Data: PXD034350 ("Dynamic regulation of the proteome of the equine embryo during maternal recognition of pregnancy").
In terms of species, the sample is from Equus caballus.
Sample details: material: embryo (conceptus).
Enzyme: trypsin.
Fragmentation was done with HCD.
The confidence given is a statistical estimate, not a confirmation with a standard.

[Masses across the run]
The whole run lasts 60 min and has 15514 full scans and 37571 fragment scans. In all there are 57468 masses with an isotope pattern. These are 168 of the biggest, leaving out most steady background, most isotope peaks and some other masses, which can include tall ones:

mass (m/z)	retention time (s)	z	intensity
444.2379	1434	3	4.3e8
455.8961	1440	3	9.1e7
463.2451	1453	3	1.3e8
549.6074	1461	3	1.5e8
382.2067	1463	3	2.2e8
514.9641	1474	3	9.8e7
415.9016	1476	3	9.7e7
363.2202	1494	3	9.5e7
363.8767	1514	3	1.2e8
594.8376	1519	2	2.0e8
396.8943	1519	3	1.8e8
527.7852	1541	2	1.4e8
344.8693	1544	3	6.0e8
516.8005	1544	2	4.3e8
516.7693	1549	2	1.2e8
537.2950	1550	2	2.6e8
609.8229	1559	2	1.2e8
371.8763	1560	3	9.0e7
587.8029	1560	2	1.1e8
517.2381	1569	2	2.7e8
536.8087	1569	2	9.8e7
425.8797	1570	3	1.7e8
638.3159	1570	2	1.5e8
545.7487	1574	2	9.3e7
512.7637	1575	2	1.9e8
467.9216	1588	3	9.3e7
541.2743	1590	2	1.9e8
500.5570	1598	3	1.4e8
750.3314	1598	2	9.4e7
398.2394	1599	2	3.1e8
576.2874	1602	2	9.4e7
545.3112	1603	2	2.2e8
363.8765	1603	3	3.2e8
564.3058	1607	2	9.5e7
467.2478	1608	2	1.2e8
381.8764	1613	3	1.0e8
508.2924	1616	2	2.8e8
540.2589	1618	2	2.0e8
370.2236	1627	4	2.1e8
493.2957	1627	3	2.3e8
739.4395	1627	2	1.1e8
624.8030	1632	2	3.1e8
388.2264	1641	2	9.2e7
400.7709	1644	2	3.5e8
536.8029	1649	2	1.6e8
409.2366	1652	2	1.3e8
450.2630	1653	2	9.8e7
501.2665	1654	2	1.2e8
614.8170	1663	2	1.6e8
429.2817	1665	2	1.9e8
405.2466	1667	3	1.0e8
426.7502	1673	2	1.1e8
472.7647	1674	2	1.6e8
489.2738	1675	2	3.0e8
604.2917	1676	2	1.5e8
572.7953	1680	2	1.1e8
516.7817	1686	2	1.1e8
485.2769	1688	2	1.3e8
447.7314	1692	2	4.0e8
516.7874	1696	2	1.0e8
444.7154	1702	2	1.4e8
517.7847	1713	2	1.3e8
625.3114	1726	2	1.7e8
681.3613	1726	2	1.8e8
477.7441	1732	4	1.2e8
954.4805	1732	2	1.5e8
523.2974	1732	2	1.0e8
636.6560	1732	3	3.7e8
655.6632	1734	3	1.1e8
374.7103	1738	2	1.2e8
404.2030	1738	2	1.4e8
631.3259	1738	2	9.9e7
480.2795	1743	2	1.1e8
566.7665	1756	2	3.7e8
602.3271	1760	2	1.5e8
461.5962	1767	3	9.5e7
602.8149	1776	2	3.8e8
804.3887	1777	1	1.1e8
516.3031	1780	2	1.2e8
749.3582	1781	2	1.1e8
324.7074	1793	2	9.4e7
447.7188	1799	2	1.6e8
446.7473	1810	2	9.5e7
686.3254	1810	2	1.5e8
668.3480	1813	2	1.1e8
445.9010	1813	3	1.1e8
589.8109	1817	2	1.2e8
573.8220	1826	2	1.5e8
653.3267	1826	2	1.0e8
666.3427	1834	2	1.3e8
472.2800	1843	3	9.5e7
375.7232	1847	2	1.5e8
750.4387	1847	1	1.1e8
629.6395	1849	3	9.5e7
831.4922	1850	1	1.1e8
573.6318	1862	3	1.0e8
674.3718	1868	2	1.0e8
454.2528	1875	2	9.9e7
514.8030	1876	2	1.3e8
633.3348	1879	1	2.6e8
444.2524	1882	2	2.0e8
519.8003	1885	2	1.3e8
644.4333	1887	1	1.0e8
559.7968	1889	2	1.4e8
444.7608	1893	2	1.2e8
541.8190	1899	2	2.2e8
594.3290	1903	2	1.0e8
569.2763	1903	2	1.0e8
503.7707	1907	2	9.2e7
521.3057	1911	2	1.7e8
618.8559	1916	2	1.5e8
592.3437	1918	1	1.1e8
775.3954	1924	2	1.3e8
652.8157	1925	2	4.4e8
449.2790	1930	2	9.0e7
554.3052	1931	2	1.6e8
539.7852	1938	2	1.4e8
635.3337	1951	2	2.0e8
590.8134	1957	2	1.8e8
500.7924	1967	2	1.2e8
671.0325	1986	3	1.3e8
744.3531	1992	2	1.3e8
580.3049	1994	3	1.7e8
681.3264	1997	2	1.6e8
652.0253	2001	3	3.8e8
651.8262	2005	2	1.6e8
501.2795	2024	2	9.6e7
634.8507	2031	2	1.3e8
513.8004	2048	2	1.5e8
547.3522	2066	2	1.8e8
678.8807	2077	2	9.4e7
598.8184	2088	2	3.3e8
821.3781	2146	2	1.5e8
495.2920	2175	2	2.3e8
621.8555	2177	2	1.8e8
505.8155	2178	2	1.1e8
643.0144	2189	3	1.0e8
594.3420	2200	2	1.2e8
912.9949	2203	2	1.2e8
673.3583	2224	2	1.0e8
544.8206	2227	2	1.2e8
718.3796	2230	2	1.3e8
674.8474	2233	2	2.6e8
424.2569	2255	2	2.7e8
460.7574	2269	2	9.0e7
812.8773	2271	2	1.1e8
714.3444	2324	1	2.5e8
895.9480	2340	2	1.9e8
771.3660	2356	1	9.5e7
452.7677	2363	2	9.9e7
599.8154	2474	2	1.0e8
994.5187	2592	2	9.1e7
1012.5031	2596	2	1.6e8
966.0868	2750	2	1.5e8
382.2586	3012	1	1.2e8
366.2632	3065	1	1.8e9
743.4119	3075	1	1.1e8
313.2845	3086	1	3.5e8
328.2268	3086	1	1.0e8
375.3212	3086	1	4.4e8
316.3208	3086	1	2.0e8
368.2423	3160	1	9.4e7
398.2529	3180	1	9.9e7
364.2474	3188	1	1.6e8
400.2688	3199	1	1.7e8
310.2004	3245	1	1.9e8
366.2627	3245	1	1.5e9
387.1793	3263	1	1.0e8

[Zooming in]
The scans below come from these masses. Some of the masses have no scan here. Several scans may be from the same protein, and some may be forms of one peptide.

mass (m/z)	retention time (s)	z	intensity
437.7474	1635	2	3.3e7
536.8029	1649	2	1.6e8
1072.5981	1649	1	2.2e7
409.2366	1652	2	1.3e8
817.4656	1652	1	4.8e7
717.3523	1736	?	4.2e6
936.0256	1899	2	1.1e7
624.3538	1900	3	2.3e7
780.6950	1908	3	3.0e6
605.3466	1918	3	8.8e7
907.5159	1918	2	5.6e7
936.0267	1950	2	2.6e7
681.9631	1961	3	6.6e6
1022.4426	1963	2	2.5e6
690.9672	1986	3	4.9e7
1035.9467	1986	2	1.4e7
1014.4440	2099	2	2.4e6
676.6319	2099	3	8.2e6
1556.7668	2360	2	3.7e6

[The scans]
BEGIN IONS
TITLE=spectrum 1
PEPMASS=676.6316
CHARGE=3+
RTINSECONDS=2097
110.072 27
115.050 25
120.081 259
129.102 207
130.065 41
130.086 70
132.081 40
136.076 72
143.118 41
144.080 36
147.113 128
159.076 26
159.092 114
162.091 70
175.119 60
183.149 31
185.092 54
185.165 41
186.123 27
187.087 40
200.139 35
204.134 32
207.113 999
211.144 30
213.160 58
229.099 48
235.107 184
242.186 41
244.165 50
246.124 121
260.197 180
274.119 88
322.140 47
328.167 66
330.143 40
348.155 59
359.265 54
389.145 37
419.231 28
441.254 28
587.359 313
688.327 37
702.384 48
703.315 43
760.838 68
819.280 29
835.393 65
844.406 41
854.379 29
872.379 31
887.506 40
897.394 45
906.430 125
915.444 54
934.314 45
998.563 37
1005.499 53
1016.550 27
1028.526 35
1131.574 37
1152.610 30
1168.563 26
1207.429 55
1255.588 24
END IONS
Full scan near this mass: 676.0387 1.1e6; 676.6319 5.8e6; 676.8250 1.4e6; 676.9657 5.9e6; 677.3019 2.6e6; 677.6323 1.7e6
Putative peptide: SFSWDNC[+57.0215]DEGKDPMVLK
Reliability: 0.99
Source protein: GM2 activator protein (GM2A, Q3S4D6)
Peak labels:
ion	m/z
y1	147.11
y2	260.20
y3	359.27
y5	587.36
y6	702.38
y8	887.51
y9	1016.55
y10	1131.57
y13++	760.84
y15++	897.39
b2	235.11
b3	322.14
y1-H2O	129.10
y1-NH3	130.09
y2-H2O	242.19
a2	207.11
int(VL-CO)	185.17
int(GK)	186.12
int(VL)	213.16
int(PM)	229.10
int(SW-CO)	246.12
int(SW)	274.12
int(PMV)	328.17
int(SWD)	389.15
int(PMVL)	441.25
F immonium	120.08
W immonium	159.09

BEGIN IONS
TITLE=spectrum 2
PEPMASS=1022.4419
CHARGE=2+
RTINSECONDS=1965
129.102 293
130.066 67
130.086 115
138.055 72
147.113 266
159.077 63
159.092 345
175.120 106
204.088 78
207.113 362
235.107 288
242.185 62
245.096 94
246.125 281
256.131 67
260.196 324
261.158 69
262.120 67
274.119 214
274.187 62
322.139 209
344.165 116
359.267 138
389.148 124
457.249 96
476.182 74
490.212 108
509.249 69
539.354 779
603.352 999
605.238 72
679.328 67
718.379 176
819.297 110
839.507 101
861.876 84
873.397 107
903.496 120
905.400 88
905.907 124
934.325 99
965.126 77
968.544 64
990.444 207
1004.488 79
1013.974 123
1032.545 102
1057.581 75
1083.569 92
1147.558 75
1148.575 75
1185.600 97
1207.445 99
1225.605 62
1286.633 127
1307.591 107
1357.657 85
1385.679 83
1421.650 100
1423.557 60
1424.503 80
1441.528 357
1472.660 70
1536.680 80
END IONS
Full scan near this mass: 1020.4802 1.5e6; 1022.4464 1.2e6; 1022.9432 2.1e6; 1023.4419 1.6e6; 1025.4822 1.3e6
Compared with scan 1, this peptide measures about 16.00 Da heavier. Shared peaks include that scan's b2, b3, y1, y2 and y3. Shifted by that mass: scan 1's y5 to 603.35, y6 to 718.38, y8 to 903.50, y9 to 1032.55, y10 to 1147.56.
Putative peptide: SFSWDNC[+57.0215]DEGKDPM[+15.9949]VLK
Reliability: 0.99
Source protein: GM2 activator protein (GM2A, Q3S4D6)
Peak labels:
ion	m/z
y1	147.11
y2	260.20
y3	359.27
y5	603.35
y6	718.38
y8	903.50
y9	1032.55
y10	1147.56
y11	1307.59
y12	1421.65
y14++	861.88
b2	235.11
b3	322.14
b12	1441.53
y1-H2O	129.10
y1-NH3	130.09
y2-H2O	242.19
y5-CH4SO	539.35
y9-CH4SO	968.54
y10-CH4SO	1083.57
y13-CH4SO	1472.66
b4-H2O	490.21
b5-H2O	605.24
b12-NH3	1424.50
a2	207.11
precursor-CH4SO++	990.44
int(PM[+15.9949])	245.10
int(SW-CO)	246.13
int(SW)	274.12
int(PM[+15.9949]V)	344.17
int(SWD)	389.15
int(PM[+15.9949]VL)	457.25
W immonium	159.09

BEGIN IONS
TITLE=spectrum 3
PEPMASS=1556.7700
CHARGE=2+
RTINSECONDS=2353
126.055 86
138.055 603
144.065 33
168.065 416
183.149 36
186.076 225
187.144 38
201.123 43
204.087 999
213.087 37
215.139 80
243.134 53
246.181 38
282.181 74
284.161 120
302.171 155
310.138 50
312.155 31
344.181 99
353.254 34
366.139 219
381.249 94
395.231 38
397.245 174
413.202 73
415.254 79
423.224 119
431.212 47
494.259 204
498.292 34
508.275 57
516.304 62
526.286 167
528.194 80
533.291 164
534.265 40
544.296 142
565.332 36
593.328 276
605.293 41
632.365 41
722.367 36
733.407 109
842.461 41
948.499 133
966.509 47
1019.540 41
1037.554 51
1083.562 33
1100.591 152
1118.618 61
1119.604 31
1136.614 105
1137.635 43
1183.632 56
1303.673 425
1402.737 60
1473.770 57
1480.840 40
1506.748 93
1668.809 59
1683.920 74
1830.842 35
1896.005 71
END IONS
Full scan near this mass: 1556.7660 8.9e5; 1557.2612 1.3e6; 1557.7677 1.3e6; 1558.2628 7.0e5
Putative peptide: no confident match

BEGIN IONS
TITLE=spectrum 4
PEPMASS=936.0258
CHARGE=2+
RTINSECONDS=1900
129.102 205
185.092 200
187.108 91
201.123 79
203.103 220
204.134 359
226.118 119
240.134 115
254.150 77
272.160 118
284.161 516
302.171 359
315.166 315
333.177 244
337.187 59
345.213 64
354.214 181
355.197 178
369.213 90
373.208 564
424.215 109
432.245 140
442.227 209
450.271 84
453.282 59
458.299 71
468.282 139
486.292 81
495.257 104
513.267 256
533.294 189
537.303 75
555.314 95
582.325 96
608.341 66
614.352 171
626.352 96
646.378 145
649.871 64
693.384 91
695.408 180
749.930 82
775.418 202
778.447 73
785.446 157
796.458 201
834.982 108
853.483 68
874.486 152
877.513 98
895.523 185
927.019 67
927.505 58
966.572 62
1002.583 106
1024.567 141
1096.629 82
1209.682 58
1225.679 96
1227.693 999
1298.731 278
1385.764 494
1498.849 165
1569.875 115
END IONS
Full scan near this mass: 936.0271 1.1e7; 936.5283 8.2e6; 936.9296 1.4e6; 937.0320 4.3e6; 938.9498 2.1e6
Putative peptide: TTVALSAPQKVELTVE[+57.0215]K
Reliability: 0.60
Could also be: TTVALSAPQKVELTVEK[+57.0215] (confidence 0.15)
The site of the modification is ambiguous.
Source protein: GM2 activator protein (GM2A, Q3S4D6), if the peptide is right
Peak labels for the leading candidate:
ion	m/z
y2	333.18
y3	432.25
y4	533.29
y5	646.38
y6	775.42
y7	874.49
y8	1002.58
y10	1227.69
y10++	614.35
y11	1298.73
y11++	649.87
y12	1385.76
y12++	693.38
y13	1498.85
y13++	749.93
y14	1569.88
y14++	785.45
y15++	834.98
b2	203.10
b3	302.17
b4	373.21
b5	486.29
b11	1096.63
b12	1225.68
y1-H2O	129.10
y2-H2O	315.17
y10-H2O	1209.68
b2-H2O	185.09
b3-H2O	284.16
b4-H2O	355.20
b5-H2O	468.28
b6-H2O	555.31
b7-H2O	626.35
a4	345.21
a5	458.30
precursor-H2O++	927.02
int(TV)	201.12
int(PQ)	226.12
int(TVA-H2O)	254.15
int(TVA)	272.16
int(PQK)	354.21
int(LSAP)	369.21
int(PQKV)	453.28
int(PQKVE)	582.33
int(PQKVEL)	695.41

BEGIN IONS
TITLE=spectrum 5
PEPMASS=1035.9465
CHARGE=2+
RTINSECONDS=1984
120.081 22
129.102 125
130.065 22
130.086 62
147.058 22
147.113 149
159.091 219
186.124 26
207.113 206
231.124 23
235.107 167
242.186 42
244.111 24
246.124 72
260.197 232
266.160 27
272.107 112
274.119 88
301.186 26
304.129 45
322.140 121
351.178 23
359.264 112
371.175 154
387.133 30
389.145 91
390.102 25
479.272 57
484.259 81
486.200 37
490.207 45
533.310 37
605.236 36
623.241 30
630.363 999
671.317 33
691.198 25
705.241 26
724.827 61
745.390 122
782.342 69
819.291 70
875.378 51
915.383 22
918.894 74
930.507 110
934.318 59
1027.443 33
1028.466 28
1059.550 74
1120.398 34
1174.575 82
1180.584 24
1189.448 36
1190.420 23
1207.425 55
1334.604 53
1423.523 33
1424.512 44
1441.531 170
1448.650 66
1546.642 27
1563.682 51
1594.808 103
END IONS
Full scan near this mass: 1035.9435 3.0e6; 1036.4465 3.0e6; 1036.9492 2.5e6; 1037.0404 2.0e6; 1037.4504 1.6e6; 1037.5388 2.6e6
Putative peptide: unknown

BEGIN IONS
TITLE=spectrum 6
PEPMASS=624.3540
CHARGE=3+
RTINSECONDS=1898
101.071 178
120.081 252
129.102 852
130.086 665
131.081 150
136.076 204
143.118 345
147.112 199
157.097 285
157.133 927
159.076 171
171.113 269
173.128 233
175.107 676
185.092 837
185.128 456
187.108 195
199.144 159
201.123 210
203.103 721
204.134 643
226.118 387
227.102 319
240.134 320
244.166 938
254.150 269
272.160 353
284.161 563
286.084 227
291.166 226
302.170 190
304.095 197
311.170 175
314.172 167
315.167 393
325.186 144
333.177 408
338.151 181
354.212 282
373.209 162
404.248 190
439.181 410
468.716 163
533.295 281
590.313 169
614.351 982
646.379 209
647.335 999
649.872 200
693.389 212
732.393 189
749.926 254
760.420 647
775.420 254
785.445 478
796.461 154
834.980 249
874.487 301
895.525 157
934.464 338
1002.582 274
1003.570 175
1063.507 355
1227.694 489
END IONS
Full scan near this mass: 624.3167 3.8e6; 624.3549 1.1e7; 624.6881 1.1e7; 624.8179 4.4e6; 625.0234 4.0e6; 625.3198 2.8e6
Putative peptide: TTVALSAPQKVELTVE[+57.0215]K
Reliability: 0.75
Source protein: GM2 activator protein (GM2A, Q3S4D6), if the peptide is right
Peak labels:
ion	m/z
y1	147.11
y2	333.18
y4	533.30
y5	646.38
y6	775.42
y7	874.49
y8	1002.58
y10	1227.69
y10++	614.35
y11++	649.87
y12++	693.39
y13++	749.93
y14++	785.45
y15++	834.98
b2	203.10
b3	302.17
b4	373.21
y1-H2O	129.10
y1-NH3	130.09
y2-H2O	315.17
b2-H2O	185.09
b3-H2O	284.16
a2	175.11
int(TVA-H2O)	254.15
int(TVA)	272.16
int(PQK)	354.21
Q immonium	101.07

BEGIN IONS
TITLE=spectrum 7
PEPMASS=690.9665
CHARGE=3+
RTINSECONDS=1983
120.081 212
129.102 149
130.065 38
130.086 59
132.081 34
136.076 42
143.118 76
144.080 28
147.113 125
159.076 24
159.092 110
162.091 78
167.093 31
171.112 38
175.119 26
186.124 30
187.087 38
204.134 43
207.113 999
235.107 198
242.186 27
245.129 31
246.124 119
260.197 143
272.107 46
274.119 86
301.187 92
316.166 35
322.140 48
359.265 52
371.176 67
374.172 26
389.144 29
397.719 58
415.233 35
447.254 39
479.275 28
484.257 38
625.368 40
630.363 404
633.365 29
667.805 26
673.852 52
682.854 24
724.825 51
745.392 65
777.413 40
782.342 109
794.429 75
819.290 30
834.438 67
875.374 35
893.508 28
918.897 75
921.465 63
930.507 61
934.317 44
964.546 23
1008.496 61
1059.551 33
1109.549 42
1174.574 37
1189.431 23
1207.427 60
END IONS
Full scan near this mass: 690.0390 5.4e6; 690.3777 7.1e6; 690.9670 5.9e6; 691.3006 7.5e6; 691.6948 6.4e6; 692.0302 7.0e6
Putative peptide: unknown

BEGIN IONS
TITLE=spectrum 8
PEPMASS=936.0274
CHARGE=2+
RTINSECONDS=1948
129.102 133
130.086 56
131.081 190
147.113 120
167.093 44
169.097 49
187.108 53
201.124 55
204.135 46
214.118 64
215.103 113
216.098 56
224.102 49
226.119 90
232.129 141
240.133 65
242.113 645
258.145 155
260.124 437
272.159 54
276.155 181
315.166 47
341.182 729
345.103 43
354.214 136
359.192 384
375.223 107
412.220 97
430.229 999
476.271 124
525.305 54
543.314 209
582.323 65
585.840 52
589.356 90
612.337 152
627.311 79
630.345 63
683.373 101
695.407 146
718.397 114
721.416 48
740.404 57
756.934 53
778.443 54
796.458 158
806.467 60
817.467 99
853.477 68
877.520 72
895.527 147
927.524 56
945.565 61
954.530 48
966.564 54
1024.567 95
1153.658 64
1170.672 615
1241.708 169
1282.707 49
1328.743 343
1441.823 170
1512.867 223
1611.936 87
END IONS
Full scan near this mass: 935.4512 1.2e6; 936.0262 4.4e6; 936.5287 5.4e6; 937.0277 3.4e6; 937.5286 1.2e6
Putative peptide: [+57.0215]-TTVALSAPQKVELTVEK
Reliability: 0.70
Source protein: GM2 activator protein (GM2A, Q3S4D6), if the peptide is right
Peak labels:
ion	m/z
y1	147.11
y2	276.16
y3	375.22
y4	476.27
y5	589.36
y6	718.40
y7	817.47
y8	945.57
y10	1170.67
y10++	585.84
y11	1241.71
y12	1328.74
y13	1441.82
y13++	721.42
y14	1512.87
y14++	756.93
y15	1611.94
y15++	806.47
b2	260.12
b3	359.19
b4	430.23
b5	543.31
b6	630.35
b11	1153.66
b12	1282.71
y1-H2O	129.10
y1-NH3	130.09
y2-H2O	258.15
b2-H2O	242.11
b3-H2O	341.18
b4-H2O	412.22
b5-H2O	525.31
b6-H2O	612.34
b7-H2O	683.37
b14-NH3++	740.40
a1	131.08
a2	232.13
int(AP)	169.10
int(TV)	201.12
int(PQ)	226.12
int(TVA)	272.16
int(PQK)	354.21
int(PQKVE)	582.32
int(PQKVEL)	695.41

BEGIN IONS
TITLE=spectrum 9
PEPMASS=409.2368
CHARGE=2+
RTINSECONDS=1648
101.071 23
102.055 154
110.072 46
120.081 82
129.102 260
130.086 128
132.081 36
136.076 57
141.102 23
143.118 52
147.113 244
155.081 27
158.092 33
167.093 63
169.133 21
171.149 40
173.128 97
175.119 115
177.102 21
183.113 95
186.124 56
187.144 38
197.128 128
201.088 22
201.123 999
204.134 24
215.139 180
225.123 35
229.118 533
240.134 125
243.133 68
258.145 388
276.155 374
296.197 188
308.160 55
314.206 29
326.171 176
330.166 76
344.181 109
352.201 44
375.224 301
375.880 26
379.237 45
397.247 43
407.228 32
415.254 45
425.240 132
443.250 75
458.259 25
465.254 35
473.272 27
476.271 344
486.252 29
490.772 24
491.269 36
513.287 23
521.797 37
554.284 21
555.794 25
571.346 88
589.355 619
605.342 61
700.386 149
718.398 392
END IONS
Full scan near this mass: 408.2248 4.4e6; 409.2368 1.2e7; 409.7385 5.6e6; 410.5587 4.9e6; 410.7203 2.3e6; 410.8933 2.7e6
Putative peptide: VELTVEK
Reliability: 0.95
Source protein: GM2 activator protein (GM2A, Q3S4D6)
Peak labels:
ion	m/z
y1	147.11
y2	276.16
y3	375.22
y4	476.27
y5	589.36
y6	718.40
b2	229.12
b4	443.25
y1-H2O	129.10
y1-NH3	130.09
y2-H2O	258.15
y4-H2O	458.26
y5-H2O	571.35
y6-H2O	700.39
b4-H2O	425.24
a2	201.12
a3	314.21
a4	415.25
int(LT-CO)	187.14
int(LT-H2O)	197.13
int(LT)	215.14
int(EL-H2O)	225.12
int(EL)	243.13
int(ELT-H2O)	326.17
int(TVE)	330.17
int(ELT)	344.18
E immonium	102.06

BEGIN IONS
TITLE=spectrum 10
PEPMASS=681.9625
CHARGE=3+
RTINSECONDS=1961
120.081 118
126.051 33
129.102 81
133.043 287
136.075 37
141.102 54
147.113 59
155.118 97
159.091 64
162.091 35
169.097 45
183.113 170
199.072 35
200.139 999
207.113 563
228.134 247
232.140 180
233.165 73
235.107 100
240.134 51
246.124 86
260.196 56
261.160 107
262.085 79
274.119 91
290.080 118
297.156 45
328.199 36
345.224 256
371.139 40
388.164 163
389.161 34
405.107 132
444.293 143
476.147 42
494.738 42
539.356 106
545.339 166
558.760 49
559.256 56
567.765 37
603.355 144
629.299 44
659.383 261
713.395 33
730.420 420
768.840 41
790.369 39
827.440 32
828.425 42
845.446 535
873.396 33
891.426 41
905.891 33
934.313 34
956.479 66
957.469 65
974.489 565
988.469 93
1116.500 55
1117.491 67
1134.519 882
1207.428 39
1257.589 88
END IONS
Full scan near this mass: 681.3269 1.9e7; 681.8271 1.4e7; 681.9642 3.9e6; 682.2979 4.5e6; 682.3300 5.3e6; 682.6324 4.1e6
The same neutral mass as scan 2, in a different charge state and at about the same time. Shared peaks include scan 2's b2, y1, y2 and y5.
Putative peptide: SFSWDNC[+57.0215]DEGKDPM[+15.9949]VLK
Reliability: 0.90
Source protein: GM2 activator protein (GM2A, Q3S4D6)
Peak labels:
ion	m/z
y1	147.11
y2	260.20
y5	603.36
y13++	768.84
b2	235.11
y1-H2O	129.10
y5-CH4SO	539.36
a2	207.11
F immonium	120.08
C(cam) immonium	133.04
W immonium	159.09

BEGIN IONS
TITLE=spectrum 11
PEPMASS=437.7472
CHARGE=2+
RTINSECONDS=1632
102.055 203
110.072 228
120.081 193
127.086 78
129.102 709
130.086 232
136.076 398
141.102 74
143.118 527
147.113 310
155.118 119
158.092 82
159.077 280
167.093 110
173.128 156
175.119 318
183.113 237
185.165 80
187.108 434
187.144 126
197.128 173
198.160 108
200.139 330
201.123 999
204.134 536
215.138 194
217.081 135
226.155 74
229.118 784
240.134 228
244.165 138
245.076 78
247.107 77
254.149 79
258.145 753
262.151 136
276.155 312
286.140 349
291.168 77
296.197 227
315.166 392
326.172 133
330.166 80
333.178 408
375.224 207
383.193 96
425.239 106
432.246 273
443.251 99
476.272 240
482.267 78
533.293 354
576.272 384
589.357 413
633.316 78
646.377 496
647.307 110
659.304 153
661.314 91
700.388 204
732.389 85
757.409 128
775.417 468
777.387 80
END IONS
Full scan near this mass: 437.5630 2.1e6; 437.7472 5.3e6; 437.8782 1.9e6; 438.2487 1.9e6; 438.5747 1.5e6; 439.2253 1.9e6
Against scan 9, this peptide measures about 57.02 Da heavier. Shared peaks include scan 9's b2, b4 and y1. Moved by the same mass: scan 9's y2 to 333.18, y3 to 432.25, y4 to 533.29, y5 to 646.38, y6 to 775.42.
Putative peptide: VELTVE[+57.0215]K
Reliability: 0.70
Source protein: GM2 activator protein (GM2A, Q3S4D6), if the peptide is right
Peak labels:
ion	m/z
y1	147.11
y2	333.18
y3	432.25
y4	533.29
y5	646.38
y6	775.42
b2	229.12
b4	443.25
y1-H2O	129.10
y1-NH3	130.09
y2-H2O	315.17
y4-H2O++	258.15
y6-H2O	757.41
b4-H2O	425.24
a2	201.12
E immonium	102.06

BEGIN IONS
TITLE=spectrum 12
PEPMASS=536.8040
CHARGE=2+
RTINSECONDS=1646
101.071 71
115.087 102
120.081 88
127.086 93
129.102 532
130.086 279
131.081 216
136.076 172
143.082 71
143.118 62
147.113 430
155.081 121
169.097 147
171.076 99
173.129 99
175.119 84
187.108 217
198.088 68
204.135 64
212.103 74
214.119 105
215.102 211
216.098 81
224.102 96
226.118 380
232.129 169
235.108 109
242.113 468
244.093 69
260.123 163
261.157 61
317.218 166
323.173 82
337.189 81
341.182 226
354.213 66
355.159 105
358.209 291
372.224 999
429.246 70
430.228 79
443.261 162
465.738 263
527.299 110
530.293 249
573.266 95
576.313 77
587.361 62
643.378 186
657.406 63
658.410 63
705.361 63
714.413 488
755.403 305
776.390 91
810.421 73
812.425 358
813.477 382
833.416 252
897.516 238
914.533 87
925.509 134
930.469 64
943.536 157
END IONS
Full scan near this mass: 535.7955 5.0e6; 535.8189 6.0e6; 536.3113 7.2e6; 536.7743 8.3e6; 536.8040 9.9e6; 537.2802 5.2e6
Putative peptide: [+57.0215]-TTVALSAPQK
Reliability: 0.85
Source protein: GM2 activator protein (GM2A, Q3S4D6)
Peak labels:
ion	m/z
y1	147.11
y3	372.22
y4	443.26
y5	530.29
y6	643.38
y7	714.41
y8	813.48
y9	914.53
b2	260.12
b4	430.23
y1-H2O	129.10
y1-NH3	130.09
y3-H2O	354.21
b2-H2O	242.11
b3-H2O	341.18
a1	131.08
a2	232.13
int(AP)	169.10
int(PQ)	226.12
Q immonium	101.07

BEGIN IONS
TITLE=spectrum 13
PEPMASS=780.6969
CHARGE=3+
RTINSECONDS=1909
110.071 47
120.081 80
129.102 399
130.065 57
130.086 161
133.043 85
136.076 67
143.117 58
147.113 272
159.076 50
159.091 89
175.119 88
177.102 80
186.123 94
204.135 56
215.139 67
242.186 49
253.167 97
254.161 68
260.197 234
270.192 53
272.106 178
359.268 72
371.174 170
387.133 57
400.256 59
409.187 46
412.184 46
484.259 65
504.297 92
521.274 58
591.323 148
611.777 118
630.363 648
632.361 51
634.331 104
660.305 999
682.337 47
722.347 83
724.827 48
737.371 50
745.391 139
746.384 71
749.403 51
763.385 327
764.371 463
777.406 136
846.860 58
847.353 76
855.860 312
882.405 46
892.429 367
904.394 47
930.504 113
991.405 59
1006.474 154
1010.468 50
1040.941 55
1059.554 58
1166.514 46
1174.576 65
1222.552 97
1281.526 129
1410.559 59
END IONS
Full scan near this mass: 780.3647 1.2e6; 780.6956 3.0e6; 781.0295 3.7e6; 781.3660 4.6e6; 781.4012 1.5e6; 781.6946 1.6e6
Putative peptide: no reliable match

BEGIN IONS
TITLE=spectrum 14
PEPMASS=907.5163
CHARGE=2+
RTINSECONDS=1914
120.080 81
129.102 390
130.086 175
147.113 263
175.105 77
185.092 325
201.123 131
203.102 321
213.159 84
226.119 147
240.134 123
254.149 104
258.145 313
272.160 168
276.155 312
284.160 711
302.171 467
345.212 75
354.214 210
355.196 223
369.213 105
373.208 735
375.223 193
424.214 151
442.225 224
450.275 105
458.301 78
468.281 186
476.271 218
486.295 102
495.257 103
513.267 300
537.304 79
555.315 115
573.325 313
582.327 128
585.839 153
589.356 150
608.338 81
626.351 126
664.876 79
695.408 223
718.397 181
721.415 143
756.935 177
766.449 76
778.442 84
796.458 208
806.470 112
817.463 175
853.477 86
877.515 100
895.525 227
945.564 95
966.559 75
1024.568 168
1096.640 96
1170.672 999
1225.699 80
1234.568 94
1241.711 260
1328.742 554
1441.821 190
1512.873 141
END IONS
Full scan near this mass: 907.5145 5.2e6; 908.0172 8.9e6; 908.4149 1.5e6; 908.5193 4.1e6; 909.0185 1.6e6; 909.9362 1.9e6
Relative to scan 9, the neutral mass is about 996.56 Da heavier. The peaks in common include that scan's y1, y2, y3, y4, y5 and y6.
Putative peptide: TTVALSAPQKVELTVEK
Reliability: 0.99
Source protein: GM2 activator protein (GM2A, Q3S4D6)
Peak labels:
ion	m/z
y1	147.11
y2	276.16
y3	375.22
y4	476.27
y5	589.36
y6	718.40
y7	817.46
y8	945.56
y10	1170.67
y10++	585.84
y11	1241.71
y12	1328.74
y12++	664.88
y13	1441.82
y13++	721.42
y14	1512.87
y14++	756.94
y15++	806.47
b2	203.10
b3	302.17
b4	373.21
b5	486.30
b6	573.33
b11	1096.64
y1-H2O	129.10
y1-NH3	130.09
y2-H2O	258.15
b2-H2O	185.09
b3-H2O	284.16
b4-H2O	355.20
b5-H2O	468.28
b6-H2O	555.32
b7-H2O	626.35
a2	175.11
a4	345.21
int(TV)	201.12
int(PQ)	226.12
int(TVA-H2O)	254.15
int(TVA)	272.16
int(PQK)	354.21
int(LSAP)	369.21
int(PQKVE)	582.33
int(PQKVEL)	695.41

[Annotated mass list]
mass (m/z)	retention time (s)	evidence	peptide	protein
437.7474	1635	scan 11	VELTVE[+57.0215]K (uncertain)	GM2A, if the peptide is right
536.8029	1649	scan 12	[+57.0215]-TTVALSAPQK	GM2A
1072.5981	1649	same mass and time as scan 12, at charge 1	[+57.0215]-TTVALSAPQK	GM2A
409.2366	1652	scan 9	VELTVEK	GM2A
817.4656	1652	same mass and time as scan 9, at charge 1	VELTVEK	GM2A
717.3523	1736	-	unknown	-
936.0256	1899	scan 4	TTVALSAPQKVELTVE[+57.0215]K (uncertain)	GM2A, if the peptide is right
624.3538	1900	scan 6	TTVALSAPQKVELTVE[+57.0215]K (uncertain)	GM2A, if the peptide is right
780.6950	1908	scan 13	unknown	-
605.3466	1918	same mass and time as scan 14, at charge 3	TTVALSAPQKVELTVEK	GM2A
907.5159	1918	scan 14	TTVALSAPQKVELTVEK	GM2A
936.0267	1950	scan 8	[+57.0215]-TTVALSAPQKVELTVEK (uncertain)	GM2A, if the peptide is right
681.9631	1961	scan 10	SFSWDNC[+57.0215]DEGKDPM[+15.9949]VLK	GM2A
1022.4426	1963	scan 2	SFSWDNC[+57.0215]DEGKDPM[+15.9949]VLK	GM2A
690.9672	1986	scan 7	unknown	-
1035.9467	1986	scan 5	unknown	-
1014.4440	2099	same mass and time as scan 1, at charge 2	SFSWDNC[+57.0215]DEGKDPMVLK	GM2A
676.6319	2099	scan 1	SFSWDNC[+57.0215]DEGKDPMVLK	GM2A
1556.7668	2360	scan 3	unknown	-

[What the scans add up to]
- Scans 1, 2, 9, 10, 12 and 14: 4 peptides of GM2 activator protein (GM2A, Q3S4D6). These scans cover residues 33-49 and 72-88 of its 193 residues. Scans 4, 6, 8 and 11 may belong here too.